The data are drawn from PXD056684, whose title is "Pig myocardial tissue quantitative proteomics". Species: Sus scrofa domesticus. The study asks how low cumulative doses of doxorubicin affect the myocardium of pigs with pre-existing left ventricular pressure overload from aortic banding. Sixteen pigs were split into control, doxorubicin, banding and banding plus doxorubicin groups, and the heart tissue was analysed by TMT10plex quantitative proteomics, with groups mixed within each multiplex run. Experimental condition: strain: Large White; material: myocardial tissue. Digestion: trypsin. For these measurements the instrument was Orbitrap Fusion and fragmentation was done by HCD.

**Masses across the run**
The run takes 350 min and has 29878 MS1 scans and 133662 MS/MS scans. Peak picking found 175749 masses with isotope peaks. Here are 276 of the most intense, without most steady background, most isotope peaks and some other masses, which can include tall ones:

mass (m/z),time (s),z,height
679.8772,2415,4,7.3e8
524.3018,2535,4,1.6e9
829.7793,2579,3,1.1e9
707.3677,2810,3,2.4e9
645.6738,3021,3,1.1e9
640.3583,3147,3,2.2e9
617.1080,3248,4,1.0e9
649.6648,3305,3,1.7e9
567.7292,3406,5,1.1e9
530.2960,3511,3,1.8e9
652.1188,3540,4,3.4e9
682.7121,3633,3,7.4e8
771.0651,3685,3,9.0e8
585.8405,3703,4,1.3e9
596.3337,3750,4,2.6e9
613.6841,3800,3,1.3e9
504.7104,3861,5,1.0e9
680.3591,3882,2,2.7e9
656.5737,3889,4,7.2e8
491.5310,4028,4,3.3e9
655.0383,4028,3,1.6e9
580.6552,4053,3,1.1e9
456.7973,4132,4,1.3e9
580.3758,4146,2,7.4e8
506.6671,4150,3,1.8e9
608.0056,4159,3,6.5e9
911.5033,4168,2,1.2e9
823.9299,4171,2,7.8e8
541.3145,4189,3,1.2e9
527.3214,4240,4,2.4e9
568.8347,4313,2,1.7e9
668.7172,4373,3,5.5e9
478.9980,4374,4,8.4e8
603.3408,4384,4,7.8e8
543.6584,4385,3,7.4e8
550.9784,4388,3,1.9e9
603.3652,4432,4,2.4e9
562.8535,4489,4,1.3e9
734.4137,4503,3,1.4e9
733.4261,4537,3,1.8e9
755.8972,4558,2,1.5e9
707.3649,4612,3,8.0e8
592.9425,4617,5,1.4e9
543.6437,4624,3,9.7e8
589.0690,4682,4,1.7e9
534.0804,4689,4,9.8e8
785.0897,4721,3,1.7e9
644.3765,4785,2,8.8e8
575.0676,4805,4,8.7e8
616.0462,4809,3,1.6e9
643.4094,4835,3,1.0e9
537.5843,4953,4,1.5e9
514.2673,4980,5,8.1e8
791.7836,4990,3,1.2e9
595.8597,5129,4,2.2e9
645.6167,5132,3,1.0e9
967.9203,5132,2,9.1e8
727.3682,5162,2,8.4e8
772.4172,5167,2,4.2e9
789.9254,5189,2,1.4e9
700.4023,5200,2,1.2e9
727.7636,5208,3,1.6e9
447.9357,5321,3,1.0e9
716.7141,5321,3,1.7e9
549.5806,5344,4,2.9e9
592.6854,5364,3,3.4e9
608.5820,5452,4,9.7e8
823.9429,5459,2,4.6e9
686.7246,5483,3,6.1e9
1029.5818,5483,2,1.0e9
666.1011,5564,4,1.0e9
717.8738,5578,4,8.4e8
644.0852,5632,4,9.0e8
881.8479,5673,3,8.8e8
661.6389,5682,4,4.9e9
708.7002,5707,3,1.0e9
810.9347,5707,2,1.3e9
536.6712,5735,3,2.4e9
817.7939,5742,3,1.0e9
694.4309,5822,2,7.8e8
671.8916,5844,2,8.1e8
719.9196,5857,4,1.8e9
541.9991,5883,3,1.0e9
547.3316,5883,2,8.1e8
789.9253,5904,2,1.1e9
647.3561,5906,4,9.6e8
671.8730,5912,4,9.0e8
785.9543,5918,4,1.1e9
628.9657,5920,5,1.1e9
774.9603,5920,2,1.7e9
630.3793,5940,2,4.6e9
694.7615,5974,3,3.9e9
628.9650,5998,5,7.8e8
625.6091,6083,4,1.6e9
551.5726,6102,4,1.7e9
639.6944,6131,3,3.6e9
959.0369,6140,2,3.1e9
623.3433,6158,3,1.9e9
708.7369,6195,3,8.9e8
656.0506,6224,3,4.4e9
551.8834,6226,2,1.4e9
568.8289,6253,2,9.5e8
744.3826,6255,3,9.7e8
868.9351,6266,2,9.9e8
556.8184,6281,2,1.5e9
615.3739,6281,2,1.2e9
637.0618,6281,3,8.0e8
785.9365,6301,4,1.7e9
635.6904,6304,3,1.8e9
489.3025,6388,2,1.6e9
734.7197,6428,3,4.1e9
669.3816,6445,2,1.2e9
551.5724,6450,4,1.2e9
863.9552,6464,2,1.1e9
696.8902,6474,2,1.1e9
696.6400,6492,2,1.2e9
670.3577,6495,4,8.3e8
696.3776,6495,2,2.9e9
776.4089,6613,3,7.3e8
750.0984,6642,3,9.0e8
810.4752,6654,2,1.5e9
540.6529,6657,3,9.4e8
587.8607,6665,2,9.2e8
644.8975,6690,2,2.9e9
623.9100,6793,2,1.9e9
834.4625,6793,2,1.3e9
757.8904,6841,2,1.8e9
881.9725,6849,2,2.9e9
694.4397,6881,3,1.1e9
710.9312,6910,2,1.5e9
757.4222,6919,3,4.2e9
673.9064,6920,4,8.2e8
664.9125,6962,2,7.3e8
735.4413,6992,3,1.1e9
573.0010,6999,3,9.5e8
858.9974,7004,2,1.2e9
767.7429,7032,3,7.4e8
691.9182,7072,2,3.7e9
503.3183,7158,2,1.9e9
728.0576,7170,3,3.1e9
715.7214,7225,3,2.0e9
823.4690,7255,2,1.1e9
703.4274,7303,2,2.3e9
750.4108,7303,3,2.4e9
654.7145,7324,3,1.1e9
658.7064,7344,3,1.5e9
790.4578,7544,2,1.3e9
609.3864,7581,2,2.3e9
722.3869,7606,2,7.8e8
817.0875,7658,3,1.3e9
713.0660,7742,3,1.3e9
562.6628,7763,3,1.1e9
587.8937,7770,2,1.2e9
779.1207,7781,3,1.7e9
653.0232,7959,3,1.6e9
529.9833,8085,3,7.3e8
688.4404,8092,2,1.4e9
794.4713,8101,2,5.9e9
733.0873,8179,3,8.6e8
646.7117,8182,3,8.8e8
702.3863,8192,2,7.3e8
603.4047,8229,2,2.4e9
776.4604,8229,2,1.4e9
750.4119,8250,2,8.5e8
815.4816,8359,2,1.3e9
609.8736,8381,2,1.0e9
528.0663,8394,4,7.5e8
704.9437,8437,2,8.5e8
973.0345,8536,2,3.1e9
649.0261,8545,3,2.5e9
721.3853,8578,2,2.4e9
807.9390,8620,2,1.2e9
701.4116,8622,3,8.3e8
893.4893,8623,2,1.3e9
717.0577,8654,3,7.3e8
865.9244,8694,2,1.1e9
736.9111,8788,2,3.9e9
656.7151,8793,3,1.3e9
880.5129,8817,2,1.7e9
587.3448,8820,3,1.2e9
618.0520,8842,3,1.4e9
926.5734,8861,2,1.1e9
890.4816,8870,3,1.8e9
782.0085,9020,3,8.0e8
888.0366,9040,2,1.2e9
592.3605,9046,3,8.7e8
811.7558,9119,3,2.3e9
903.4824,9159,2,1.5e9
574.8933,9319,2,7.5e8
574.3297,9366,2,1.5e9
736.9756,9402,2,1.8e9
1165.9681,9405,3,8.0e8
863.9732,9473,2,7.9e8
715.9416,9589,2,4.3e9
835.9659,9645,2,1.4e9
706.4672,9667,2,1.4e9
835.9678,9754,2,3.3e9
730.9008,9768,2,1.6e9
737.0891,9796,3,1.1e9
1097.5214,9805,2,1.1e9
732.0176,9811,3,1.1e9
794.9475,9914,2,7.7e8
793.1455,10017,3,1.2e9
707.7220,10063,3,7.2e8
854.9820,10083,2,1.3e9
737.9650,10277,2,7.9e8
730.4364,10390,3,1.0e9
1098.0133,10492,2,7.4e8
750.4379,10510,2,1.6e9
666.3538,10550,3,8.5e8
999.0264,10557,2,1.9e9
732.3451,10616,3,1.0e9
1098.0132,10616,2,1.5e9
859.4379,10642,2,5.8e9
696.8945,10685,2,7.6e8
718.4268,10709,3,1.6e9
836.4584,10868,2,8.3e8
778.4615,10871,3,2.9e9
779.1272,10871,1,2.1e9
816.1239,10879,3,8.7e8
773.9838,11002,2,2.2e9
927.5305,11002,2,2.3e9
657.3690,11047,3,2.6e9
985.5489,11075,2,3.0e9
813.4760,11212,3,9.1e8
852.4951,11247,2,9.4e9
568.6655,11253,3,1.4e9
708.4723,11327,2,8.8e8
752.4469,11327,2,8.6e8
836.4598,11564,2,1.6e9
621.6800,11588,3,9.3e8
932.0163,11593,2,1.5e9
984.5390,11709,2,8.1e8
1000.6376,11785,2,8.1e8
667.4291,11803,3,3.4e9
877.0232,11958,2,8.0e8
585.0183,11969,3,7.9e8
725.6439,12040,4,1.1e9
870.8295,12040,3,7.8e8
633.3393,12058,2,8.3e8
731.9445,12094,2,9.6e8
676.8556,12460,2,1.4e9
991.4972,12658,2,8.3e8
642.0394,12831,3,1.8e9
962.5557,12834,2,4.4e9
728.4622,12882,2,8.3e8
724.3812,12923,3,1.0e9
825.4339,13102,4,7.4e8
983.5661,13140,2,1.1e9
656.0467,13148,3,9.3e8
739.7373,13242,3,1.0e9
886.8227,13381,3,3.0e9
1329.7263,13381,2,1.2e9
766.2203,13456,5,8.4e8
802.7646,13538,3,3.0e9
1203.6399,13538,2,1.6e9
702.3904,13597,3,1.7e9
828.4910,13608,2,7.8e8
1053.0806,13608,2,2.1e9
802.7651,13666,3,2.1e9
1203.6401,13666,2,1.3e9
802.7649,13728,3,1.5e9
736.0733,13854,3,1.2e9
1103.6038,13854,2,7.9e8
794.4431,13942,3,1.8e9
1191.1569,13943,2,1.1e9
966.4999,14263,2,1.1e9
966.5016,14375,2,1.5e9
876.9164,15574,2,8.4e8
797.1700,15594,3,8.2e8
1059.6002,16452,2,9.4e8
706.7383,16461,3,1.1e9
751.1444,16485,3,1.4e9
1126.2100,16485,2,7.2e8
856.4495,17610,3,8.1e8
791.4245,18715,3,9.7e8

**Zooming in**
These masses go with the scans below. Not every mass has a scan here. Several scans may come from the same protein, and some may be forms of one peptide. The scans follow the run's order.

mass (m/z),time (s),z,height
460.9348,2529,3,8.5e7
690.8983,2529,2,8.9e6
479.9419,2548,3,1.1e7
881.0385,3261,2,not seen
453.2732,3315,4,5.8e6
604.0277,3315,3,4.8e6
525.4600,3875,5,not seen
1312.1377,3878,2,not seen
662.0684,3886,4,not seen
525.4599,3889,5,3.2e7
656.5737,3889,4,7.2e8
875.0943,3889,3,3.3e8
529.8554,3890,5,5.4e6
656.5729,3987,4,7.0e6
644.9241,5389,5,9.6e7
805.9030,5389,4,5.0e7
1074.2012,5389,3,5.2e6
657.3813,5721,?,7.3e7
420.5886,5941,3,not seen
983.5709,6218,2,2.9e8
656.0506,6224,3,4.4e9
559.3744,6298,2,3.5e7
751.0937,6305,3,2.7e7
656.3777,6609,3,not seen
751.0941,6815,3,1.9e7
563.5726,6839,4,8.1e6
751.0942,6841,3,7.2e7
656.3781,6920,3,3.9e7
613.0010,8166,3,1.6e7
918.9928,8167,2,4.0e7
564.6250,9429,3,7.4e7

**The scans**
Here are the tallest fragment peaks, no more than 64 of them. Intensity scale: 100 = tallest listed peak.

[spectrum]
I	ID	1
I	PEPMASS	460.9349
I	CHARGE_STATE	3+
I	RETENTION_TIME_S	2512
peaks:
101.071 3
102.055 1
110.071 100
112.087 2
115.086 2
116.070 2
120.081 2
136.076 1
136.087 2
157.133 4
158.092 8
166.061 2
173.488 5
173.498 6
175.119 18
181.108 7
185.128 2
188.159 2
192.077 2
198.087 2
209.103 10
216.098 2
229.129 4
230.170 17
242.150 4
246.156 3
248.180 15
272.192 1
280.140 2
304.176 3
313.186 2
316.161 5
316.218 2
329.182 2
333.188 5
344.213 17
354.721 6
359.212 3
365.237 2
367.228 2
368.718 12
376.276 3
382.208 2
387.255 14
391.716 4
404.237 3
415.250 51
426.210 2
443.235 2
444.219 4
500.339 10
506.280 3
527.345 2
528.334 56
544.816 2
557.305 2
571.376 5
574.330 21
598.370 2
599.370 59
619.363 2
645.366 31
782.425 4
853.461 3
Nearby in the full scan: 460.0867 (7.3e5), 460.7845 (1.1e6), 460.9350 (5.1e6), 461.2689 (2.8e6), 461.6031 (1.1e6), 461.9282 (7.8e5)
Sequences that fit: {"[TMT6plex]-NALAHALQSAR": 0.99}
Source protein: Myosin-7 (MYH7, P79293)
Labelled peaks: imm(Q) = 101.071 | imm(H) = 110.071 | imm(R-NH3) = 112.087 | int. AL-CO = 157.133 | y(1)-NH3 = 158.092 | y(1) = 175.119 | int. AH-CO = 181.108 | int. AL = 185.128 | int. QS-H2O = 198.087 | int. AH = 209.103 | int. QS = 216.098 | y(2)-NH3 = 229.129 | intact tag = 230.170 | int. LQ = 242.150 | y(2) = 246.156 | int. AHA = 280.140 | int. ALQ = 313.186 | y(3)-NH3 = 316.161 | a(1) = 316.218 | int. LQS = 329.182 | y(3) = 333.188 | b(1) = 344.213 | b(5)^2 = 368.718 | a(2) = 387.255 | y(7)^2 = 391.716 | b(6)^2 = 404.237 | b(2) = 415.250 | y(4)-H2O = 443.235 | y(4)-NH3 = 444.219 | a(3) = 500.339 | b(3) = 528.334 | y(5)-NH3 = 557.305 | a(4) = 571.376 | y(5) = 574.330 | b(4) = 599.370 | y(6) = 645.366 | y(7) = 782.425 | y(8) = 853.461

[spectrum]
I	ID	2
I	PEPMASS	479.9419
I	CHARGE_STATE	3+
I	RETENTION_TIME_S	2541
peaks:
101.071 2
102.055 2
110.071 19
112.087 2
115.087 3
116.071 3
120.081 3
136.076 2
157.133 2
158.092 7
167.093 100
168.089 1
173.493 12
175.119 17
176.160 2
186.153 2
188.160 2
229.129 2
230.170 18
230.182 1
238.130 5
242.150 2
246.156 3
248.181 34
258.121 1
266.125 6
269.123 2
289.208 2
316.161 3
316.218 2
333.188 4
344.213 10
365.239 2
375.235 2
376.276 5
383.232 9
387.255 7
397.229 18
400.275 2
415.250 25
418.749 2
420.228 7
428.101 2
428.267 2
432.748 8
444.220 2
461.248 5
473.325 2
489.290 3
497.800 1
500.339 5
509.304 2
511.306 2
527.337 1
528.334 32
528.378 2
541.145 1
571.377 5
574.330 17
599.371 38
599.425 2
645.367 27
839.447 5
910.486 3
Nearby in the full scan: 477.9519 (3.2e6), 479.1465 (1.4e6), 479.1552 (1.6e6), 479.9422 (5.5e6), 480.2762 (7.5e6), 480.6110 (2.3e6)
Against scan 1, this peptide measures about 57.02 Da heavier. The peaks in common include scan 1's b(2), b(3), b(4), y(1), y(2), y(3), y(5) and y(6). Moved by the same mass, divided by the ion's charge: scan 1's b(5)^2 to 397.229, b(6)^2 to 432.748, y(7) to 839.447, y(7)^2 to 420.228, y(8) to 910.486.
Sequences that fit: {"[TMT6plex]-NALAH[Carbamidomethyl]ALQSAR": 0.90}
Source protein: Myosin-7 (MYH7, P79293)
Labelled peaks: imm(Q) = 101.071 | imm(H) = 110.071 | imm(R-NH3) = 112.087 | y(1)-NH3 = 158.092 | y(1) = 175.119 | y(2)-NH3 = 229.129 | intact tag = 230.170 | int. AH[Carbamidomethyl]-CO = 238.130 | int. LQ = 242.150 | y(2) = 246.156 | int. AH[Carbamidomethyl] = 266.125 | y(3)-NH3 = 316.161 | a(1) = 316.218 | y(3) = 333.188 | b(1) = 344.213 | a(2) = 387.255 | b(5)^2 = 397.229 | b(2) = 415.250 | y(7)^2 = 420.228 | b(6)^2 = 432.748 | y(4)-NH3 = 444.220 | y(4) = 461.248 | b(7)^2 = 489.290 | a(3) = 500.339 | b(3)-NH3 = 511.306 | b(3) = 528.334 | a(4) = 571.377 | y(5) = 574.330 | b(4) = 599.371 | y(6) = 645.367 | y(7) = 839.447 | y(8) = 910.486

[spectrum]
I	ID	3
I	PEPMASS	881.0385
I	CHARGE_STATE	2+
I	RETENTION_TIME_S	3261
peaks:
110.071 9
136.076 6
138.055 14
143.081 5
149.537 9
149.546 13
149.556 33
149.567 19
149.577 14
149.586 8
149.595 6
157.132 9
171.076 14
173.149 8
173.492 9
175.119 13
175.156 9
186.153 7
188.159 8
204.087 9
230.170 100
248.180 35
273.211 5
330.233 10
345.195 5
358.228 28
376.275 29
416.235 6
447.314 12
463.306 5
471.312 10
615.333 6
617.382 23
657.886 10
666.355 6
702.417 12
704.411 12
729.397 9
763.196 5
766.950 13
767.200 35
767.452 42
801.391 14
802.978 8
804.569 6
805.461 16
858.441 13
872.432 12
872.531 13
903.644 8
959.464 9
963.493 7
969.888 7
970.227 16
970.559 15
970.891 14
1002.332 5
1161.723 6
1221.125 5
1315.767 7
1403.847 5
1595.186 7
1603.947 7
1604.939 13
Sequences that fit: {"[TMT6plex]-QLEEEVK[TMT6plex]AK[TMT6plex]": 0.99}
Source protein: Myosin-7 (MYH7, P79293)
Labelled peaks: intact tag = 230.170 | a(1) = 330.233 | b(1) = 358.228 | y(1) = 376.275 | y(2) = 447.314 | b(2) = 471.312 | b(7)^2 = 657.886 | b(4) = 729.397 | y(3) = 804.569 | b(5) = 858.441 | prec-NH3^2 = 872.531 | y(4) = 903.644 | y(6) = 1161.723 | y(8) = 1403.847

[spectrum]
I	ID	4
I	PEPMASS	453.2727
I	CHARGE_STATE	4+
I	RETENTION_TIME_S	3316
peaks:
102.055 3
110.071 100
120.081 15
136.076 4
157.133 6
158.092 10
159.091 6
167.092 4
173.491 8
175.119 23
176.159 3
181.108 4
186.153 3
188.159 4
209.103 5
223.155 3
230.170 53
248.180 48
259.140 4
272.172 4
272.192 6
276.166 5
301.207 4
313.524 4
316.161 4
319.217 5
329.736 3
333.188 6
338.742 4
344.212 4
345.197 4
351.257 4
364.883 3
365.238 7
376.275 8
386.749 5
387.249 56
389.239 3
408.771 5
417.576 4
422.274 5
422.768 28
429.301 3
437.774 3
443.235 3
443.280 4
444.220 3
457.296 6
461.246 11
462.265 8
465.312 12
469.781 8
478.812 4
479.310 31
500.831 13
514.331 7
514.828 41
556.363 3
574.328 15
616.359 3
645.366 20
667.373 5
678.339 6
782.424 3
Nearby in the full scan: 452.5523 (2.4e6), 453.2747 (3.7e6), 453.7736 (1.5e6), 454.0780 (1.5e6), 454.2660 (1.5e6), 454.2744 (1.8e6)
Against scan 2, this peptide measures about 372.26 Da heavier. Shared peaks include scan 2's y(1), y(3), y(4), y(5) and y(6).
Sequences that fit: {"[TMT6plex]-AK[TMT6plex]N[Deamidated]ALAHALQSAR": 0.99}
Source protein: Myosin-7 (MYH7, P79293)
Labelled peaks: imm(H) = 110.071 | y(1)-NH3 = 158.092 | y(1) = 175.119 | int. AH-CO = 181.108 | int. AH = 209.103 | intact tag = 230.170 | b(1) = 301.207 | y(3)-NH3 = 316.161 | b(2)^2 = 329.736 | y(3) = 333.188 | b(3)^2 = 387.249 | b(7)^3 = 389.239 | b(4)^2 = 422.768 | y(4)-H2O = 443.235 | y(4)-NH3 = 444.220 | y(4) = 461.246 | b(5)^2 = 479.310 | b(6)^2 = 514.828 | y(5) = 574.328 | y(6) = 645.366 | y(7) = 782.424

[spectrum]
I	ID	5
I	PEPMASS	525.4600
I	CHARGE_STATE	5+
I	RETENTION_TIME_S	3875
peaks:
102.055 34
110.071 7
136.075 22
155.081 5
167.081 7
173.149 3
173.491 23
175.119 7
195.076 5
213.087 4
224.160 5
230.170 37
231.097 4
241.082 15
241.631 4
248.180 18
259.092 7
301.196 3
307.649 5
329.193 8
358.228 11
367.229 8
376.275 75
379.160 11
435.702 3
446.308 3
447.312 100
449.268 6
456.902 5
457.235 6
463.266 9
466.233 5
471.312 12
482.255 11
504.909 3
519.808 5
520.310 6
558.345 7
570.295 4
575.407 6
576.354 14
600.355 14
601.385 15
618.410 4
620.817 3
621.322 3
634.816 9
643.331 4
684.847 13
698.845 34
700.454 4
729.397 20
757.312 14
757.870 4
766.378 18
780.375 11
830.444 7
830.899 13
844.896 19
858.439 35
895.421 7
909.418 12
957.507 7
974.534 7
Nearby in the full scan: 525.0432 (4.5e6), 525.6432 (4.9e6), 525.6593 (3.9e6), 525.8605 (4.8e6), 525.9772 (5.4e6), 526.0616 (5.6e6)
Sequences that fit: {"[TMT6plex]-HDC[Carbamidomethyl]DLLREQYEEETEAK[TMT6plex]": 0.99}
Source protein: Myosin-7 (MYH7, P79293)
Labelled peaks: imm(E) = 102.055 | imm(H) = 110.071 | imm(Y) = 136.075 | int. ET-H2O = 213.087 | y(2)^2 = 224.160 | intact tag = 230.170 | int. ET = 231.097 | int. EE-H2O = 241.082 | b(2)^2 = 241.631 | int. EE = 259.092 | b(1) = 367.229 | y(1) = 376.275 | b(4)^2 = 379.160 | b(5)^2 = 435.702 | y(2) = 447.312 | b(9)^3 = 466.233 | b(2) = 482.255 | y(3)-H2O = 558.345 | b(7)^2 = 570.295 | y(3) = 576.354 | b(8)^2 = 634.816 | b(9)^2 = 698.845 | b(4) = 757.312 | b(10)^2 = 780.375 | b(11)^2 = 844.896 | b(12)^2 = 909.418

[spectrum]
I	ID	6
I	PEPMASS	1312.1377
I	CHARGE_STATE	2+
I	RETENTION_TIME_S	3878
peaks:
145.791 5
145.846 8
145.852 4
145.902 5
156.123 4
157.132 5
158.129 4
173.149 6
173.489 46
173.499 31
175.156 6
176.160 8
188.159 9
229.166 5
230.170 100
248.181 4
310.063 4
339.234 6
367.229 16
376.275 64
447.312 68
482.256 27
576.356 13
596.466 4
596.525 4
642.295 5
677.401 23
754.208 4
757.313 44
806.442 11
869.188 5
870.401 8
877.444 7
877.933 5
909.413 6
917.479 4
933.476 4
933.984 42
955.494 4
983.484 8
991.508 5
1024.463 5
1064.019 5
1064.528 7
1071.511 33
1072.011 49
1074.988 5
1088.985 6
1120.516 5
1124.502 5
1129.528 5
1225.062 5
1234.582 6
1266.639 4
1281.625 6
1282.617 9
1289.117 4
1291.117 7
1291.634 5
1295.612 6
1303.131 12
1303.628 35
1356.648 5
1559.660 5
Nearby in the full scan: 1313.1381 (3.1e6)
The same neutral mass as scan 5, in a different charge state and at about the same time. The peaks in common include scan 5's b(1), b(2), b(4), b(12)^2, y(1), y(2) and y(3).
Sequences that fit: {"[TMT6plex]-HDC[Carbamidomethyl]DLLREQYEEETEAK[TMT6plex]": 0.99}
Source protein: Myosin-7 (MYH7, P79293)
Labelled peaks: intact tag = 230.170 | a(1) = 339.234 | b(1) = 367.229 | y(1) = 376.275 | y(2) = 447.312 | b(2) = 482.256 | y(3) = 576.356 | y(4) = 677.401 | b(4) = 757.313 | y(5) = 806.442 | b(5) = 870.401 | y(12)^2 = 877.444 | b(12)^2 = 909.413 | y(6)-H2O = 917.479 | y(13)^2 = 933.984 | b(6) = 983.484 | y(14)^2 = 991.508 | b(14)^2 = 1024.463 | y(7) = 1064.528 | y(15)^2 = 1071.511 | y(15)^2 isotope = 1072.011 | b(15)^2 = 1088.985 | y(16)-NH3^2 = 1120.516 | b(16)^2 = 1124.502 | prec-H2O^2 = 1303.131 | prec-NH3^2 = 1303.628

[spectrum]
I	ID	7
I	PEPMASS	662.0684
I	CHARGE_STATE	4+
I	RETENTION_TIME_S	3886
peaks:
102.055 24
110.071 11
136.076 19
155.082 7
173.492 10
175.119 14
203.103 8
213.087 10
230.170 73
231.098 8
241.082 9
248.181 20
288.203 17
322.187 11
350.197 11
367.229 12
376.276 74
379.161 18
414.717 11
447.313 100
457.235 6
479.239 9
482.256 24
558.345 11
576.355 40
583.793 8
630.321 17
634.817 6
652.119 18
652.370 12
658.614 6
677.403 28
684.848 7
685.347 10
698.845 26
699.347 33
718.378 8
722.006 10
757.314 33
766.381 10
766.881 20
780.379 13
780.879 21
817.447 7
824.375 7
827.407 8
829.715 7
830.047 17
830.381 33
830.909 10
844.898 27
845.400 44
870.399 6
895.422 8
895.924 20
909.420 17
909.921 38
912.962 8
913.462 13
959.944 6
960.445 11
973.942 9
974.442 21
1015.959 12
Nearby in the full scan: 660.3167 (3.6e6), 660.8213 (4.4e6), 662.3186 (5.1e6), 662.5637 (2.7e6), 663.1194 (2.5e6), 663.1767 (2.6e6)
Against scan 5, the neutral mass is about 21.98 Da heavier. Shared peaks include that scan's b(4)^2, b(8)^2, b(9)^2, b(10)^2, b(11)^2, b(12)^2, y(1) and y(2).
Sequences that fit: {"[TMT6plex]-HDC[Carbamidomethyl]DLLREQYEEETEAK[TMT6plex] with a sodium ion in place of a proton (+21.982 Da) (unlocalised)": 0.90}
Source protein: Myosin-7 (MYH7, P79293)
Labelled peaks: imm(E) = 102.055 | imm(H) = 110.071 | imm(Y) = 136.076 | intact tag = 230.170 | y(4)^2 = 350.197 | b(1) = 367.229 | y(1) = 376.276 | b(4)^2 = 379.161 | y(5)^2 = 414.717 | y(2) = 447.313 | y(6)^2 = 479.239 | b(2) = 482.256 | y(13)^3 = 630.321 | b(8)^2 = 634.817 | b(9)^2 = 698.845 | b(9)^2 isotope = 699.347 | y(15)^3 = 722.006 | b(4) = 757.314 | b(10)^2 = 780.379 | b(10)^2 isotope = 780.879 | b(11)^2 = 844.898 | b(11)^2 isotope = 845.400 | b(5) = 870.399 | b(12)^2 = 909.420 | b(13)^2 = 973.942 | b(14)-NH3^2 = 1015.959

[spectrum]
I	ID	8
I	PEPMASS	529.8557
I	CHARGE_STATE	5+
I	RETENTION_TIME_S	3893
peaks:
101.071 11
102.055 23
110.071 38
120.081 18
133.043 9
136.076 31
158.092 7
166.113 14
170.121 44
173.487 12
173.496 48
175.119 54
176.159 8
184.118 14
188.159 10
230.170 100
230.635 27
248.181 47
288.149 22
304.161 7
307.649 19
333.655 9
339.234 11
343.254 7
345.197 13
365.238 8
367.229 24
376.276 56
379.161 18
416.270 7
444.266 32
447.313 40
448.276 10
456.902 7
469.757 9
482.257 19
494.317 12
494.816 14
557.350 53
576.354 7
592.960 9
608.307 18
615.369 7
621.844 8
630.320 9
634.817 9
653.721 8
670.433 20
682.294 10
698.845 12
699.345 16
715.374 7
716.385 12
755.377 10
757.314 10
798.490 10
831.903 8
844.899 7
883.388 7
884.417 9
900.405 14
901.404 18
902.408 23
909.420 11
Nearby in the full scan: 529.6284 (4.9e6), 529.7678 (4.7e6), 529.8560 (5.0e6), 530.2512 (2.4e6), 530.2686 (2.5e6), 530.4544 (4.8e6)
Same neutral mass as scan 7, in a different charge state and at about the same time. A modification may sit on another residue here, which would move the fragments between the two sites. The peaks in common include that scan's b(4)^2, b(8)^2, b(9)^2, b(11)^2, b(12)^2, y(1), y(2) and y(13)^3.
Sequences that fit: {"[TMT6plex]-HDC[Carbamidomethyl]DLLREQYEEETEAK[TMT6plex] + a sodium ion in place of a proton (+21.982 Da) (site open)": 0.90}
Source protein: Myosin-7 (MYH7, P79293)
Labelled peaks: imm(Q) = 101.071 | imm(E) = 102.055 | imm(H) = 110.071 | imm(C(cam)) = 133.043 | imm(Y) = 136.076 | b(1)^2 = 184.118 | intact tag = 230.170 | a(1) = 339.234 | b(1) = 367.229 | y(1) = 376.276 | b(4)^2 = 379.161 | y(2) = 447.313 | b(2) = 482.257 | y(3) = 576.354 | y(13)^3 = 630.320 | b(8)^2 = 634.817 | b(9)^2 = 698.845 | b(9)^2 isotope = 699.345 | b(4) = 757.314 | b(11)^2 = 844.899 | b(12)^2 = 909.420

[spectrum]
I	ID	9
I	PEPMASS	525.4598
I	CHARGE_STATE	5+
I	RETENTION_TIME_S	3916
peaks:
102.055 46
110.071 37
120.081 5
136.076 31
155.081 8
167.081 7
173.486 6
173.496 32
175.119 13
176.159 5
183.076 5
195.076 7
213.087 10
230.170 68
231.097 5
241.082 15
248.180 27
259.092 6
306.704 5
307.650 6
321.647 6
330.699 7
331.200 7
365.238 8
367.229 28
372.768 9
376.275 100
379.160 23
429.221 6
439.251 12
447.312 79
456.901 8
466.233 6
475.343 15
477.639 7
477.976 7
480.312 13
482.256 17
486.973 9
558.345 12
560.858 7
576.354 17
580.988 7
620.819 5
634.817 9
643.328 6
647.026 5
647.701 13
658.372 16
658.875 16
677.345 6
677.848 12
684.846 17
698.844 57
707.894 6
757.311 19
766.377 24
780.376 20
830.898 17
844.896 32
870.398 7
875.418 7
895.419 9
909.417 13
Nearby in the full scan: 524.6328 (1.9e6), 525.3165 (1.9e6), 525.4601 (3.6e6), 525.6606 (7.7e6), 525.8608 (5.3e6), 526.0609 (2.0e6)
The same precursor as scan 5. Recurring here: scan 5's b(9)^2, b(9)^3, b(10)^2, b(11)^2, b(12)^2, y(1), y(2) and y(3).
Sequences that fit: {"[TMT6plex]-HDC[Carbamidomethyl]DLLREQYEEETEAK[TMT6plex]": 0.99}
Source protein: Myosin-7 (MYH7, P79293)
Labelled peaks: imm(E) = 102.055 | imm(H) = 110.071 | imm(Y) = 136.076 | int. ET-H2O = 213.087 | intact tag = 230.170 | int. ET = 231.097 | int. EE-H2O = 241.082 | int. EE = 259.092 | b(3)^2 = 321.647 | b(1) = 367.229 | y(1) = 376.275 | b(4)^2 = 379.160 | y(2) = 447.312 | b(9)^3 = 466.233 | b(2) = 482.256 | y(3)-H2O = 558.345 | y(3) = 576.354 | b(8)^2 = 634.817 | b(9)^2 = 698.844 | b(4) = 757.311 | b(10)^2 = 780.376 | b(11)^2 = 844.896 | b(5) = 870.398 | b(12)^2 = 909.417

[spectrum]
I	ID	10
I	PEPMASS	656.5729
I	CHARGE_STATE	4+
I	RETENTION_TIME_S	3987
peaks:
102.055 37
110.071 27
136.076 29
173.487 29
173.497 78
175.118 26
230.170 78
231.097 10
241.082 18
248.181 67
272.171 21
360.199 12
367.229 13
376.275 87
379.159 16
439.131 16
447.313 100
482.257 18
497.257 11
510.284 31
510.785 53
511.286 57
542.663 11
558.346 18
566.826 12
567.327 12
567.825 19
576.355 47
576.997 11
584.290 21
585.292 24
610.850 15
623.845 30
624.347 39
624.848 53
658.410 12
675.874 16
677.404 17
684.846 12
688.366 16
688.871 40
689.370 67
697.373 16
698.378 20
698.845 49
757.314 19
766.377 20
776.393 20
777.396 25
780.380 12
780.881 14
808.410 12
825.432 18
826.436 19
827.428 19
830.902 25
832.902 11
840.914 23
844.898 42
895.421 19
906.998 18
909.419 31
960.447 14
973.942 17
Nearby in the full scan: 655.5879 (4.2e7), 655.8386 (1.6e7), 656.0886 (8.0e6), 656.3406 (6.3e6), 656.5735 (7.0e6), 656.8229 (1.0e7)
Same neutral mass as scan 9, in a different charge state. Recurring here: scan 9's b(4)^2, b(9)^2, b(10)^2, b(11)^2, b(12)^2, y(1), y(2) and y(3).
Sequences that fit: {"[TMT6plex]-HDC[Carbamidomethyl]DLLREQYEEETEAK[TMT6plex]": 0.99}
Source protein: Myosin-7 (MYH7, P79293)
Labelled peaks: imm(E) = 102.055 | imm(H) = 110.071 | imm(Y) = 136.076 | intact tag = 230.170 | b(1) = 367.229 | y(1) = 376.275 | b(4)^2 = 379.159 | y(2) = 447.313 | b(2) = 482.257 | y(3)-H2O = 558.346 | y(3) = 576.355 | y(12)^3 = 585.292 | y(4) = 677.404 | b(9)^2 = 698.845 | b(4) = 757.314 | b(10)^2 = 780.380 | b(10)^2 isotope = 780.881 | b(11)^2 = 844.898 | b(12)^2 = 909.419 | b(13)^2 = 973.942

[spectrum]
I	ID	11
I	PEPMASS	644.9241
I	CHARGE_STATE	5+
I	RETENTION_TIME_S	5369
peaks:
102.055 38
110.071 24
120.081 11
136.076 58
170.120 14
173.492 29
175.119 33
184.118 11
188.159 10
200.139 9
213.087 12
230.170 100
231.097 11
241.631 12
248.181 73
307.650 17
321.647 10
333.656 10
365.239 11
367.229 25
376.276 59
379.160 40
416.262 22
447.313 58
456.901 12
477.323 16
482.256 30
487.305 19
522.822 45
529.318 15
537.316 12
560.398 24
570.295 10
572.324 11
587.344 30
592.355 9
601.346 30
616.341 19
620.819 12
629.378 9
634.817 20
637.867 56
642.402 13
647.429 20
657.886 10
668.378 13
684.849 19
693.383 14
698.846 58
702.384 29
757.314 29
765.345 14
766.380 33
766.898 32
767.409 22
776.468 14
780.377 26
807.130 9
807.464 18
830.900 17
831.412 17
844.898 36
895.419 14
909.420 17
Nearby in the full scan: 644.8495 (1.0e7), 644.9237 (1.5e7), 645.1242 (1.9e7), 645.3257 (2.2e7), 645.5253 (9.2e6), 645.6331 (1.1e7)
Relative to scan 5, the neutral mass is about 597.32 Da heavier. Recurring here: that scan's b(4), b(4)^2, b(7)^2, b(8)^2, b(9)^2, b(10)^2, b(11)^2 and b(12)^2. Shifted by that mass, divided by the ion's charge: that scan's y(2)^2 to 522.822 (y(7)^2 here).
Sequences that fit: {"[TMT6plex]-HDC[Carbamidomethyl]DLLREQYEEETEAK[TMT6plex]AELQR": 0.99}
Source protein: Myosin-7 (MYH7, P79293)
Labelled peaks: imm(E) = 102.055 | imm(H) = 110.071 | imm(Y) = 136.076 | y(1) = 175.119 | b(1)^2 = 184.118 | int. ET-H2O = 213.087 | intact tag = 230.170 | int. ET = 231.097 | b(2)^2 = 241.631 | b(3)^2 = 321.647 | b(1) = 367.229 | b(4)^2 = 379.160 | y(3) = 416.262 | b(2) = 482.256 | y(6)^2 = 487.305 | y(7)^2 = 522.822 | b(7)^2 = 570.295 | y(8)^2 = 587.344 | y(5) = 616.341 | int. EAK[TMT6plex]A = 629.378 | b(8)^2 = 634.817 | y(9)^2 = 637.867 | y(10)-H2O^2 = 693.383 | b(9)^2 = 698.846 | y(10)^2 = 702.384 | b(4) = 757.314 | b(10)^2 = 780.377 | b(11)^2 = 844.898 | b(12)^2 = 909.420

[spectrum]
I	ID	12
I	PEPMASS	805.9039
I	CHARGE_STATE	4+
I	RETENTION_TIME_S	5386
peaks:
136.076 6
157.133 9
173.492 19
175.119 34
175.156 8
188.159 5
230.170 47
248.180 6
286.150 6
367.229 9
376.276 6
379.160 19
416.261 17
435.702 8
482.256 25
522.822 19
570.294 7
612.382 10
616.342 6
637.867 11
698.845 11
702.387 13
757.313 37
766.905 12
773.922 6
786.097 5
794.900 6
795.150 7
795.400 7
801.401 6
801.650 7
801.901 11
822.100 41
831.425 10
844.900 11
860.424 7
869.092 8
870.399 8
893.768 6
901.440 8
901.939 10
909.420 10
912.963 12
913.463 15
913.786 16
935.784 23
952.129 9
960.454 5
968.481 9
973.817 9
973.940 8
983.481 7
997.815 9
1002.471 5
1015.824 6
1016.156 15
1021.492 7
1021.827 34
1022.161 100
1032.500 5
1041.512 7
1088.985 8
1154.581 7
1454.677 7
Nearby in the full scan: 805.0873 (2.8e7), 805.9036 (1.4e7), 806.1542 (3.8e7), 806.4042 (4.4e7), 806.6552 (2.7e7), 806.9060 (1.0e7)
The same neutral mass as scan 11, in a different charge state and at about the same time. The peaks in common include that scan's b(11)^2, b(12)^2, y(1), y(3), y(5), y(7)^2, y(9)^2 and y(10)^2.
Sequences that fit: {"[TMT6plex]-HDC[Carbamidomethyl]DLLREQYEEETEAK[TMT6plex]AELQR": 0.99}
Source protein: Myosin-7 (MYH7, P79293)
Labelled peaks: imm(Y) = 136.076 | y(1) = 175.119 | intact tag = 230.170 | y(2)-NH3 = 286.150 | b(1) = 367.229 | b(4)^2 = 379.160 | y(3) = 416.261 | b(5)^2 = 435.702 | b(2) = 482.256 | y(7)^2 = 522.822 | b(7)^2 = 570.294 | y(5) = 616.342 | y(9)^2 = 637.867 | b(9)^2 = 698.845 | y(10)^2 = 702.387 | b(4) = 757.313 | y(11)^2 = 766.905 | prec-H2O^4 = 801.401 | prec-NH3^4 = 801.650 | prec-NH3^4 isotope = 801.901 | y(18)^3 = 822.100 | y(12)^2 = 831.425 | b(11)^2 = 844.900 | b(17)^3 = 869.092 | b(5) = 870.399 | b(12)^2 = 909.420 | y(13)^2 = 912.963 | y(13)^2 isotope = 913.463 | y(20)^3 = 913.786 | b(19)^3 = 935.784 | y(21)^3 = 952.129 | y(14)-NH3^2 = 968.481 | b(13)^2 = 973.940 | b(6) = 983.481 | b(21)^3 = 1016.156 | y(15)-H2O^2 = 1032.500 | y(15)^2 = 1041.512 | b(15)^2 = 1088.985

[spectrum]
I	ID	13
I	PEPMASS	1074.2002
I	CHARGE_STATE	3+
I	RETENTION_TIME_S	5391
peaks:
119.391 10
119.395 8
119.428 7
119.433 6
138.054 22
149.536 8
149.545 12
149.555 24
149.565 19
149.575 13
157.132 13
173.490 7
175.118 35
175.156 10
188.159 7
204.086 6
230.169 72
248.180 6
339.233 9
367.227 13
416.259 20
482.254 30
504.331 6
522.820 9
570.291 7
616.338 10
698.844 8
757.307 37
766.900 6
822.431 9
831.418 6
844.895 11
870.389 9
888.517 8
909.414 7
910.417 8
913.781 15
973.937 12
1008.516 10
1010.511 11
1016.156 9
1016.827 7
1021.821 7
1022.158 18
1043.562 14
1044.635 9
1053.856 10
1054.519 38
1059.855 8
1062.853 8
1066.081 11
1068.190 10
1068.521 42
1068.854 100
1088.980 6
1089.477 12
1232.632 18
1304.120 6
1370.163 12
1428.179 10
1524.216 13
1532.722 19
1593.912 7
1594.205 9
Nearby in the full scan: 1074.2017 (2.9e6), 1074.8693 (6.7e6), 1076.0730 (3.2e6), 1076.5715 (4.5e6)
Same neutral mass as scan 11, at another charge and at about the same time. The peaks in common include scan 11's b(7)^2, b(9)^2, b(11)^2, b(12)^2, y(1), y(3), y(5) and y(7)^2.
Sequences that fit: {"[TMT6plex]-HDC[Carbamidomethyl]DLLREQYEEETEAK[TMT6plex]AELQR": 0.99}
Source protein: Myosin-7 (MYH7, P79293)
Labelled peaks: y(1) = 175.118 | intact tag = 230.169 | a(1) = 339.233 | b(1) = 367.227 | y(3) = 416.259 | b(2) = 482.254 | y(7)^2 = 522.820 | b(7)^2 = 570.291 | y(5) = 616.338 | b(9)^2 = 698.844 | b(4) = 757.307 | y(11)^2 = 766.900 | y(12)^2 = 831.418 | b(11)^2 = 844.895 | b(5) = 870.389 | b(12)^2 = 909.414 | y(20)^3 = 913.781 | b(13)^2 = 973.937 | y(7) = 1044.635 | prec-H2O^3 = 1068.190 | prec-NH3^3 = 1068.521 | prec-NH3^3 isotope = 1068.854 | b(15)^2 = 1088.980 | b(15)^2 isotope = 1089.477 | y(18)^2 = 1232.632 | y(20)^2 = 1370.163

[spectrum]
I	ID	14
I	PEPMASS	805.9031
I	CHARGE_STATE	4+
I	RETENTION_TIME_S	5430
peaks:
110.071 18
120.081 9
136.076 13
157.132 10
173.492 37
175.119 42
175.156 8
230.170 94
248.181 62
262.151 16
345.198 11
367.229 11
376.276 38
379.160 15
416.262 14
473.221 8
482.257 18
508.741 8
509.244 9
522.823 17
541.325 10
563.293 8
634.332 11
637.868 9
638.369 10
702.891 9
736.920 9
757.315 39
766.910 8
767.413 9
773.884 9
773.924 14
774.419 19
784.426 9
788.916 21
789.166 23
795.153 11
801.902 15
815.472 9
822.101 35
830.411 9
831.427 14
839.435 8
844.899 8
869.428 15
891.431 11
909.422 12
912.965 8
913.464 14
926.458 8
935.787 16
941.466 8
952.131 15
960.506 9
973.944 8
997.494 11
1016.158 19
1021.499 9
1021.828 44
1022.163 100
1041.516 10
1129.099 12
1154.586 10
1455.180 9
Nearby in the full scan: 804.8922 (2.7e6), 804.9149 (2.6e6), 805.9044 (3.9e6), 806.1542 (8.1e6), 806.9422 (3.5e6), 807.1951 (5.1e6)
The same neutral mass as scan 11, in a different charge state. Shared peaks include scan 11's b(4), b(4)^2, b(11)^2, b(12)^2, y(1), y(3), y(7)^2 and y(9)^2.
Sequences that fit: {"[TMT6plex]-HDC[Carbamidomethyl]DLLREQYEEETEAK[TMT6plex]AELQR": 0.99}
Source protein: Myosin-7 (MYH7, P79293)
Labelled peaks: imm(H) = 110.071 | imm(Y) = 136.076 | y(1) = 175.119 | intact tag = 230.170 | b(1) = 367.229 | b(4)^2 = 379.160 | y(3) = 416.262 | b(2) = 482.257 | y(7)^2 = 522.823 | y(9)^2 = 637.868 | y(9)^2 isotope = 638.369 | b(4) = 757.315 | y(11)^2 = 766.910 | y(11)^2 isotope = 767.413 | y(18)^3 = 822.101 | y(12)^2 = 831.427 | b(11)^2 = 844.899 | b(12)^2 = 909.422 | y(13)^2 = 912.965 | y(13)^2 isotope = 913.464 | b(19)^3 = 935.787 | y(21)^3 = 952.131 | b(13)^2 = 973.944 | b(21)^3 = 1016.158 | y(15)^2 = 1041.516

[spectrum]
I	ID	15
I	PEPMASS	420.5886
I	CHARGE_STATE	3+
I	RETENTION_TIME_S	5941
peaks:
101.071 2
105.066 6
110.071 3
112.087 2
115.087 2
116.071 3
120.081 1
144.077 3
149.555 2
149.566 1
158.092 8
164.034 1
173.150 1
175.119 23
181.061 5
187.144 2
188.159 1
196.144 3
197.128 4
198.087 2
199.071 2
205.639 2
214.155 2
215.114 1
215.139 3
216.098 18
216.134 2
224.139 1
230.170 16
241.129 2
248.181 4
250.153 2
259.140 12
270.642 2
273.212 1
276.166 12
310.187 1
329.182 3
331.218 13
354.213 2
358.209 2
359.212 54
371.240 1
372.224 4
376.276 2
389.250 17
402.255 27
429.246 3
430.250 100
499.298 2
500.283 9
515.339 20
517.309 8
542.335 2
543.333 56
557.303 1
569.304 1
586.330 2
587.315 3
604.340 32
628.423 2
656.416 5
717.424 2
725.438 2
Sequences that fit: {"[TMT6plex]-EALISQLTR": 0.99}
Source protein: Myosin-7 (MYH7, P79293)
Labelled peaks: imm(Q) = 101.071 | imm(R-NH3) = 112.087 | y(1)-NH3 = 158.092 | y(1) = 175.119 | int. LT-CO = 187.144 | int. LT-H2O = 197.128 | int. SQ-H2O = 198.087 | int. LT = 215.139 | int. SQ = 216.098 | intact tag = 230.170 | y(4)-H2O^2 = 250.153 | y(2)-NH3 = 259.140 | y(2) = 276.166 | int. ISQ = 329.182 | a(1) = 331.218 | b(1) = 359.212 | y(3)-H2O = 371.240 | y(3)-NH3 = 372.224 | y(3) = 389.250 | a(2) = 402.255 | b(2) = 430.250 | y(4)-H2O = 499.298 | y(4)-NH3 = 500.283 | a(3) = 515.339 | y(4) = 517.309 | b(3) = 543.333 | y(5)-H2O = 586.330 | y(5)-NH3 = 587.315 | y(5) = 604.340 | a(4) = 628.423 | b(4) = 656.416 | y(6) = 717.424 | b(5)-H2O = 725.438

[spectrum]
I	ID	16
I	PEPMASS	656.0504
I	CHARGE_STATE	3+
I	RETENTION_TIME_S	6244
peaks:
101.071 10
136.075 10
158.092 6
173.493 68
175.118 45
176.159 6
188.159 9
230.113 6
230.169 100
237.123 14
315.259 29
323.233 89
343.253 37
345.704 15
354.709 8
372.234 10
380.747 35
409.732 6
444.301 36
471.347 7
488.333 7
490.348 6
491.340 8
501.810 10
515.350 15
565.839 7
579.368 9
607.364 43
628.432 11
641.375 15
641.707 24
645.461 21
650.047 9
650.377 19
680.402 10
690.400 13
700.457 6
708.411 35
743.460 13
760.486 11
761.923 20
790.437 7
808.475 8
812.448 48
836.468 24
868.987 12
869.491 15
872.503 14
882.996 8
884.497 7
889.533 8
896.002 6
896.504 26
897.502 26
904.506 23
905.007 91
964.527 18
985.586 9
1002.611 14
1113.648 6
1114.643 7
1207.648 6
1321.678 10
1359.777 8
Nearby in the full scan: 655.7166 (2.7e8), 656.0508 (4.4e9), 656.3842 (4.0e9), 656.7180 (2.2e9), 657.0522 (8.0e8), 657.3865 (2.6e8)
Sequences that fit: {"[TMT6plex]-LTYTQQLEDLK[TMT6plex]R": 0.99}
Source protein: Myosin-7 (MYH7, P79293)
Labelled peaks: imm(Q) = 101.071 | imm(Y) = 136.075 | y(1)-NH3 = 158.092 | y(1) = 175.118 | int. TQ = 230.113 | intact tag = 230.169 | a(1) = 315.259 | y(3)^2 = 323.233 | b(1) = 343.253 | y(4)-NH3^2 = 372.234 | y(4)^2 = 380.747 | b(2) = 444.301 | int. LK[TMT6plex] = 471.347 | y(6)^2 = 501.810 | y(2)-NH3 = 515.350 | y(7)^2 = 565.839 | a(3) = 579.368 | b(3) = 607.364 | y(3)-NH3 = 628.432 | y(3) = 645.461 | prec-H2O^3 = 650.047 | prec-NH3^3 = 650.377 | b(4)-H2O = 690.400 | b(4) = 708.411 | y(4)-NH3 = 743.460 | y(4) = 760.486 | y(10)^2 = 761.923 | a(5) = 808.475 | y(11)^2 = 812.448 | b(5) = 836.468 | y(5)-NH3 = 872.503 | y(5) = 889.533 | b(6) = 964.527 | y(6)-NH3 = 985.586 | y(6) = 1002.611 | y(7)-NH3 = 1113.648 | y(7)-NH3 isotope = 1114.643 | b(9) = 1321.678 | y(9) = 1359.777

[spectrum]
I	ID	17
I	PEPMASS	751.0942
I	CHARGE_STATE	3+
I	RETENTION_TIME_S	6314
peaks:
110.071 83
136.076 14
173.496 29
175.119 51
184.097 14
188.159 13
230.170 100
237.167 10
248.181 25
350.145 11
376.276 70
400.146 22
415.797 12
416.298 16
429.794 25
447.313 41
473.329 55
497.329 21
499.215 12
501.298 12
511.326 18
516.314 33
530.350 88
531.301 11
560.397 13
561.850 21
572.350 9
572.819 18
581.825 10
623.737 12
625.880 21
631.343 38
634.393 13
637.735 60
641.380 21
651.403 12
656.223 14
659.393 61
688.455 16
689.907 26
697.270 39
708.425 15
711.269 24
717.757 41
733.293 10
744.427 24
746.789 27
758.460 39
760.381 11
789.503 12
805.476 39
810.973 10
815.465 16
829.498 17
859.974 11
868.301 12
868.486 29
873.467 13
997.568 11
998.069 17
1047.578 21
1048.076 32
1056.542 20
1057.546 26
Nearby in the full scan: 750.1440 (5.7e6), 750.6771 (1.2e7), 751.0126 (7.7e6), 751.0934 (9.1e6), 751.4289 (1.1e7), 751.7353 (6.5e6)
Sequences that fit: {"[TMT6plex]-GK[TMT6plex]LTYTQQLEDLK[Succinyl]R": 0.85, "another sequence or form": 0.15}
Source protein: Myosin-7 (MYH7, P79293)
Labelled peaks: imm(Y) = 136.076 | y(1) = 175.119 | intact tag = 230.170 | b(4)^2 = 429.794 | b(5)^2 = 511.326 | y(3) = 516.314 | b(6)^2 = 561.850 | b(7)^2 = 625.880 | y(4) = 631.343 | b(8)^2 = 689.907 | y(5) = 760.381 | b(10)^2 = 810.973 | b(11)-NH3^2 = 859.974 | b(11)^2 = 868.486 | y(6) = 873.467

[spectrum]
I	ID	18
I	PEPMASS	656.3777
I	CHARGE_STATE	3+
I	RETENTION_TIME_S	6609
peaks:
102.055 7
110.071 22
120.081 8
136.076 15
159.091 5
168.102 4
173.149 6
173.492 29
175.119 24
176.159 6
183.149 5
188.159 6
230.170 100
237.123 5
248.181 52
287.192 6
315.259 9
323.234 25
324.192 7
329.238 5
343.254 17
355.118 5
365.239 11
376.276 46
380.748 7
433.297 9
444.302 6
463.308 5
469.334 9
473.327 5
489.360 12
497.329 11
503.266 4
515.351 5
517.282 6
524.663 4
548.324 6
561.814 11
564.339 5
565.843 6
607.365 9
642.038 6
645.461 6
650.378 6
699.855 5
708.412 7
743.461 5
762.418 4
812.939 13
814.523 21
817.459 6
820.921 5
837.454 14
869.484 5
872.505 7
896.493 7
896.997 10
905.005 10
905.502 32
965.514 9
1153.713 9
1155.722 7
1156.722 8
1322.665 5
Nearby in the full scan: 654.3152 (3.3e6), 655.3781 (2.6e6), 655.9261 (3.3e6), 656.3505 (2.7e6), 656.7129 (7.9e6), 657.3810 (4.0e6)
Against scan 16, this peptide measures about 0.98 Da heavier. Shared peaks include scan 16's b(2), b(3), b(4), y(1), y(3), y(3)^2, y(4)^2 and y(7)^2. Moved by the same mass, divided by the ion's charge: that scan's b(5) to 837.454, b(6) to 965.514, b(9) to 1322.665, y(10)^2 to 762.418, y(11)^2 to 812.939.
Sequences that fit: {"[TMT6plex]-LTYTQ[Deamidated]QLEDLK[TMT6plex]R": 0.98}
Source protein: Myosin-7 (MYH7, P79293)
Labelled peaks: imm(E) = 102.055 | imm(Y) = 136.076 | y(1) = 175.119 | intact tag = 230.170 | a(1) = 315.259 | y(3)^2 = 323.234 | b(1) = 343.254 | y(4)^2 = 380.748 | b(2) = 444.302 | y(2)-NH3 = 515.351 | y(7)^2 = 565.843 | b(3) = 607.365 | y(3) = 645.461 | prec-H2O^3 = 650.378 | b(4) = 708.412 | y(4)-NH3 = 743.461 | y(10)^2 = 762.418 | y(11)^2 = 812.939 | b(5) = 837.454 | y(5)-NH3 = 872.505 | b(6) = 965.514 | b(9) = 1322.665

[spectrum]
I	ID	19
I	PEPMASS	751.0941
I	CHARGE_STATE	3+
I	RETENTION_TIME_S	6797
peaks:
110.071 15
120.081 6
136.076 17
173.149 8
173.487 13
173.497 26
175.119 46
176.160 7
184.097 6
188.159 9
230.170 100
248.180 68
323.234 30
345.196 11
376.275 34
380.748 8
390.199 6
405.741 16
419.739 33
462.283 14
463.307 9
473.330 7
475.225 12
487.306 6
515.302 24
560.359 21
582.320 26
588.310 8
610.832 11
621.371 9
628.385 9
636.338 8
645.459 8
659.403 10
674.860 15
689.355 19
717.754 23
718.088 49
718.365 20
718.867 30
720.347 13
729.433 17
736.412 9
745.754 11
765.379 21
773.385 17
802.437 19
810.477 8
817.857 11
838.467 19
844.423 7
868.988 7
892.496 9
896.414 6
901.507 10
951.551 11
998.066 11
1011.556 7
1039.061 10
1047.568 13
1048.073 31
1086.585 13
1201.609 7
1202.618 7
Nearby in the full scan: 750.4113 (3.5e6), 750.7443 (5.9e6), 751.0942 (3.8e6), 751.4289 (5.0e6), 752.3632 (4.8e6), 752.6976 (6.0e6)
Compared with scan 16, this peptide measures about 285.13 Da heavier. Shared peaks include that scan's y(1), y(3), y(3)^2 and y(4)^2. Moved by the same mass: scan 16's b(1) to 628.385 (b(3) here), b(2) to 729.433 (b(4) here), b(3) to 892.496 (b(5) here).
Sequences that fit: {"[TMT6plex]-GK[Succinyl]LTYTQQLEDLK[TMT6plex]R": 0.90}
Source protein: Myosin-7 (MYH7, P79293)
Labelled peaks: imm(Y) = 136.076 | y(1) = 175.119 | intact tag = 230.170 | y(3)^2 = 323.234 | y(4)^2 = 380.748 | a(2) = 487.306 | b(2) = 515.302 | b(3) = 628.385 | y(3) = 645.459 | b(4) = 729.433 | y(12)^2 = 868.988 | b(5) = 892.496

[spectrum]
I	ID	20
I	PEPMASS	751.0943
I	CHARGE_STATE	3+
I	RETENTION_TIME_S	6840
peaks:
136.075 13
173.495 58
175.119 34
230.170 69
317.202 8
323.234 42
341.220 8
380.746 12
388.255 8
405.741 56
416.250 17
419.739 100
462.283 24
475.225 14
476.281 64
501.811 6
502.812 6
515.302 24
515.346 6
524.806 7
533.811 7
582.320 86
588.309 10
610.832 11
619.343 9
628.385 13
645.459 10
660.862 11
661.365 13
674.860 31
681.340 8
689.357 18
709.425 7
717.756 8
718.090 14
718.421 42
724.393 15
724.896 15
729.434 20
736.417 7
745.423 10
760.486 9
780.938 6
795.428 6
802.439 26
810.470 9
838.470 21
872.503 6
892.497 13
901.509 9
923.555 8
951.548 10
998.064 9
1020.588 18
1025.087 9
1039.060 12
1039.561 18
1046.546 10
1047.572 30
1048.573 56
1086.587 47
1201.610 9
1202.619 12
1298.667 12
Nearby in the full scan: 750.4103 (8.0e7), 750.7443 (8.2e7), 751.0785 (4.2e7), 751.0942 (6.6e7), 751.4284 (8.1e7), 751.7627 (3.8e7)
The same precursor as scan 19. The peaks in common include scan 19's b(2), b(3), b(4), b(5), y(1), y(3), y(3)^2 and y(4)^2.
Sequences that fit: {"[TMT6plex]-GK[Succinyl]LTYTQQLEDLK[TMT6plex]R": 0.90}
Source protein: Myosin-7 (MYH7, P79293)
Labelled peaks: imm(Y) = 136.075 | y(1) = 175.119 | intact tag = 230.170 | y(3)^2 = 323.234 | y(4)^2 = 380.746 | y(6)^2 = 501.811 | b(2) = 515.302 | y(2)-NH3 = 515.346 | b(3) = 628.385 | y(3) = 645.459 | b(4) = 729.434 | prec-NH3^3 = 745.423 | y(4) = 760.486 | y(5)-NH3 = 872.503 | b(5) = 892.497

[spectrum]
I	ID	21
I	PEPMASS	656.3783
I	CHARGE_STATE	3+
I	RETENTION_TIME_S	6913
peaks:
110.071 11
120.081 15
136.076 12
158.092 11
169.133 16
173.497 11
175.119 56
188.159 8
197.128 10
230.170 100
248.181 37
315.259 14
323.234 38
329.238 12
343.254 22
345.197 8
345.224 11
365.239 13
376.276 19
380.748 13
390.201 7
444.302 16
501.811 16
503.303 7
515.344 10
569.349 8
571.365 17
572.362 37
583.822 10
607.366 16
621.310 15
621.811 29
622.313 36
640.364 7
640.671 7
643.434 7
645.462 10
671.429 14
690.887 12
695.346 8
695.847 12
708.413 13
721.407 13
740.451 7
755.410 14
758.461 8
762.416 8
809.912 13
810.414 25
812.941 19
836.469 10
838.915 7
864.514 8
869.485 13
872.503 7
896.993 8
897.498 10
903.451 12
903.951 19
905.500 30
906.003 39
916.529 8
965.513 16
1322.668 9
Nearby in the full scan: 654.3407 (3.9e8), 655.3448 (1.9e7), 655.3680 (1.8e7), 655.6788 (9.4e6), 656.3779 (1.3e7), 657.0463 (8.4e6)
Same precursor as scan 18, but 5 min later. A modification may sit on another residue here, which would move the fragments between the two sites. Shared peaks include scan 18's b(6), b(9), y(1), y(3), y(3)^2, y(4)^2, y(10)^2 and y(11)^2.
Sequences that fit: {"[TMT6plex]-LTYTQQ[Deamidated]LEDLK[TMT6plex]R": 0.95}
Source protein: Myosin-7 (MYH7, P79293)
Labelled peaks: imm(Y) = 136.076 | y(1)-NH3 = 158.092 | y(1) = 175.119 | intact tag = 230.170 | a(1) = 315.259 | y(3)^2 = 323.234 | b(1) = 343.254 | y(4)^2 = 380.748 | b(2) = 444.302 | y(6)^2 = 501.811 | b(3) = 607.366 | y(3) = 645.462 | b(4) = 708.413 | y(10)^2 = 762.416 | y(11)^2 = 812.941 | b(5) = 836.469 | y(5)-NH3 = 872.503 | b(6) = 965.513 | b(9) = 1322.668

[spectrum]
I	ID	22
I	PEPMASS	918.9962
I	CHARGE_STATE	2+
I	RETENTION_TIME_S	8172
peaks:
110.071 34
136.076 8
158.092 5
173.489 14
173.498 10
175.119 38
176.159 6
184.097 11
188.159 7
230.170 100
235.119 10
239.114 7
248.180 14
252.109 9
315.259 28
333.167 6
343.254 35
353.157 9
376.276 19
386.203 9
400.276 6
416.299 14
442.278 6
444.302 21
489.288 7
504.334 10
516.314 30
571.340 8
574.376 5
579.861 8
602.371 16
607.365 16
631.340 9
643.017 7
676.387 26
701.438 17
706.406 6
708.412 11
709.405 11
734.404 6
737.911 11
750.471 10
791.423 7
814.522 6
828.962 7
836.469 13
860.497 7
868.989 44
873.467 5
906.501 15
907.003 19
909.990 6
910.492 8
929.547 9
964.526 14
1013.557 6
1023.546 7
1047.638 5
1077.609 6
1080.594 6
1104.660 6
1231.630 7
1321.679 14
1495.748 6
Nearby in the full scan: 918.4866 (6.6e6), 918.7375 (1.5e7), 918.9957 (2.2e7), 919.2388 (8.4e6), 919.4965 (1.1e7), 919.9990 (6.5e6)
Against scan 16, the neutral mass is about 129.15 Da lighter. Shared peaks include scan 16's b(1), b(2), b(3), b(4), b(5), b(6), b(9) and y(1). Moved by the same mass: that scan's y(3) to 516.314, y(4) to 631.340, y(6) to 873.467.
Sequences that fit: {"[TMT6plex]-LTYTQQLEDLK[Succinyl]R": 0.90}
Source protein: Myosin-7 (MYH7, P79293)
Labelled peaks: imm(Y) = 136.076 | y(1)-NH3 = 158.092 | y(1) = 175.119 | intact tag = 230.170 | a(1) = 315.259 | b(1) = 343.254 | y(2)-NH3 = 386.203 | b(2) = 444.302 | y(3) = 516.314 | b(3) = 607.365 | y(4) = 631.340 | b(4) = 708.412 | b(5) = 836.469 | y(6) = 873.467 | prec-H2O^2 = 909.990 | prec-NH3^2 = 910.492 | b(6) = 964.526 | b(7) = 1077.609 | b(9) = 1321.679

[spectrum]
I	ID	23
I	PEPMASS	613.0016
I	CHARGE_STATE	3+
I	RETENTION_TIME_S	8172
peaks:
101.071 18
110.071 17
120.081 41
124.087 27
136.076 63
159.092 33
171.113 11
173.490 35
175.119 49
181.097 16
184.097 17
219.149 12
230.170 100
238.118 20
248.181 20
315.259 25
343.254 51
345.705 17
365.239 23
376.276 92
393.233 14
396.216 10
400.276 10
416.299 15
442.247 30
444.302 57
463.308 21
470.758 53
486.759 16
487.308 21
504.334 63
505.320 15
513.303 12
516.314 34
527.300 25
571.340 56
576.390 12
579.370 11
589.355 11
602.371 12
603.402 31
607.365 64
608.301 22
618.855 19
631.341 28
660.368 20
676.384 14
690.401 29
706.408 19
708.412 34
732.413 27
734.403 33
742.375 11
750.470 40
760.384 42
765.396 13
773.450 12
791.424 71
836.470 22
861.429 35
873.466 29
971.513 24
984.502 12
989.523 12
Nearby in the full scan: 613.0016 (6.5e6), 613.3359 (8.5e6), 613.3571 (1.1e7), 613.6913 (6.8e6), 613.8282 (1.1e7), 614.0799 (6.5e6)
Same neutral mass as scan 22, in a different charge state and at about the same time. Recurring here: that scan's b(2), b(3), b(4), b(5), y(1), y(3), y(4) and y(6).
Sequences that fit: {"[TMT6plex]-LTYTQQLEDLK[Succinyl]R": 0.85, "another sequence or form": 0.15}
Source protein: Myosin-7 (MYH7, P79293)
Labelled peaks: imm(Q) = 101.071 | imm(Y) = 136.076 | y(1) = 175.119 | intact tag = 230.170 | a(1) = 315.259 | b(1) = 343.254 | b(2) = 444.302 | y(3) = 516.314 | a(3) = 579.370 | b(3)-H2O = 589.355 | b(3) = 607.365 | y(4) = 631.341 | b(4)-H2O = 690.401 | b(4) = 708.412 | y(5)-H2O = 742.375 | y(5) = 760.384 | b(5) = 836.470 | y(6) = 873.466 | y(7)-NH3 = 984.502

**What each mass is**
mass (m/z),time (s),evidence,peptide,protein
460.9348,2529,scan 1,[TMT6plex]-NALAHALQSAR,MYH7
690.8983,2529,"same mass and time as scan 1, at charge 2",[TMT6plex]-NALAHALQSAR,MYH7
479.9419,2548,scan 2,[TMT6plex]-NALAH[Carbamidomethyl]ALQSAR,MYH7
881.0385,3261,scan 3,[TMT6plex]-QLEEEVK[TMT6plex]AK[TMT6plex],MYH7
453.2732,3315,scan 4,[TMT6plex]-AK[TMT6plex]N[Deamidated]ALAHALQSAR,MYH7
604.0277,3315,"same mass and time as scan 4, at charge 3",[TMT6plex]-AK[TMT6plex]N[Deamidated]ALAHALQSAR,MYH7
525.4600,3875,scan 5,[TMT6plex]-HDC[Carbamidomethyl]DLLREQYEEETEAK[TMT6plex],MYH7
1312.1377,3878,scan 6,[TMT6plex]-HDC[Carbamidomethyl]DLLREQYEEETEAK[TMT6plex],MYH7
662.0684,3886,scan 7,[TMT6plex]-HDC[Carbamidomethyl]DLLREQYEEETEAK[TMT6plex] + a sodium ion in place of a proton (+21.982 Da) (site open),MYH7
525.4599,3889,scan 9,[TMT6plex]-HDC[Carbamidomethyl]DLLREQYEEETEAK[TMT6plex],MYH7
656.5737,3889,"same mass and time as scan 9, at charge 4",[TMT6plex]-HDC[Carbamidomethyl]DLLREQYEEETEAK[TMT6plex],MYH7
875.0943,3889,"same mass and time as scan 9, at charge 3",[TMT6plex]-HDC[Carbamidomethyl]DLLREQYEEETEAK[TMT6plex],MYH7
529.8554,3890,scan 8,"[TMT6plex]-HDC[Carbamidomethyl]DLLREQYEEETEAK[TMT6plex] and a sodium ion in place of a proton (+21.982 Da), position not fixed by the fragments",MYH7
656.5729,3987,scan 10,[TMT6plex]-HDC[Carbamidomethyl]DLLREQYEEETEAK[TMT6plex],MYH7
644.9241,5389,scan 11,[TMT6plex]-HDC[Carbamidomethyl]DLLREQYEEETEAK[TMT6plex]AELQR,MYH7
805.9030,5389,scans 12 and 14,[TMT6plex]-HDC[Carbamidomethyl]DLLREQYEEETEAK[TMT6plex]AELQR,MYH7
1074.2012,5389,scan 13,[TMT6plex]-HDC[Carbamidomethyl]DLLREQYEEETEAK[TMT6plex]AELQR,MYH7
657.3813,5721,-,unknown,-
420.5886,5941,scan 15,[TMT6plex]-EALISQLTR,MYH7
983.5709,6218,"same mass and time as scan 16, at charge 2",[TMT6plex]-LTYTQQLEDLK[TMT6plex]R,MYH7
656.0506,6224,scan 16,[TMT6plex]-LTYTQQLEDLK[TMT6plex]R,MYH7
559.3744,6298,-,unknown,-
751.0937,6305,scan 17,[TMT6plex]-GK[TMT6plex]LTYTQQLEDLK[Succinyl]R,MYH7
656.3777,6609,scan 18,[TMT6plex]-LTYTQ[Deamidated]QLEDLK[TMT6plex]R,MYH7
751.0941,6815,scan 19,[TMT6plex]-GK[Succinyl]LTYTQQLEDLK[TMT6plex]R,MYH7
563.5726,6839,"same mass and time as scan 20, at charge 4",[TMT6plex]-GK[Succinyl]LTYTQQLEDLK[TMT6plex]R,MYH7
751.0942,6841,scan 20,[TMT6plex]-GK[Succinyl]LTYTQQLEDLK[TMT6plex]R,MYH7
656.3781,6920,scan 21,[TMT6plex]-LTYTQQ[Deamidated]LEDLK[TMT6plex]R,MYH7
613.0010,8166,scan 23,[TMT6plex]-LTYTQQLEDLK[Succinyl]R,MYH7
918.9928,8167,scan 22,[TMT6plex]-LTYTQQLEDLK[Succinyl]R,MYH7
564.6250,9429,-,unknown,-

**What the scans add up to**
- Scans 1, 2, 3, 4, 5, 6, 7, 8, 9, 10, 11, 12, 13, 14, 15, 16, 17, 18, 19, 20, 21, 22 and 23: 8 peptides of Myosin-7 (MYH7, P79293). These scans cover residues 1295-1359 of its 1935 residues.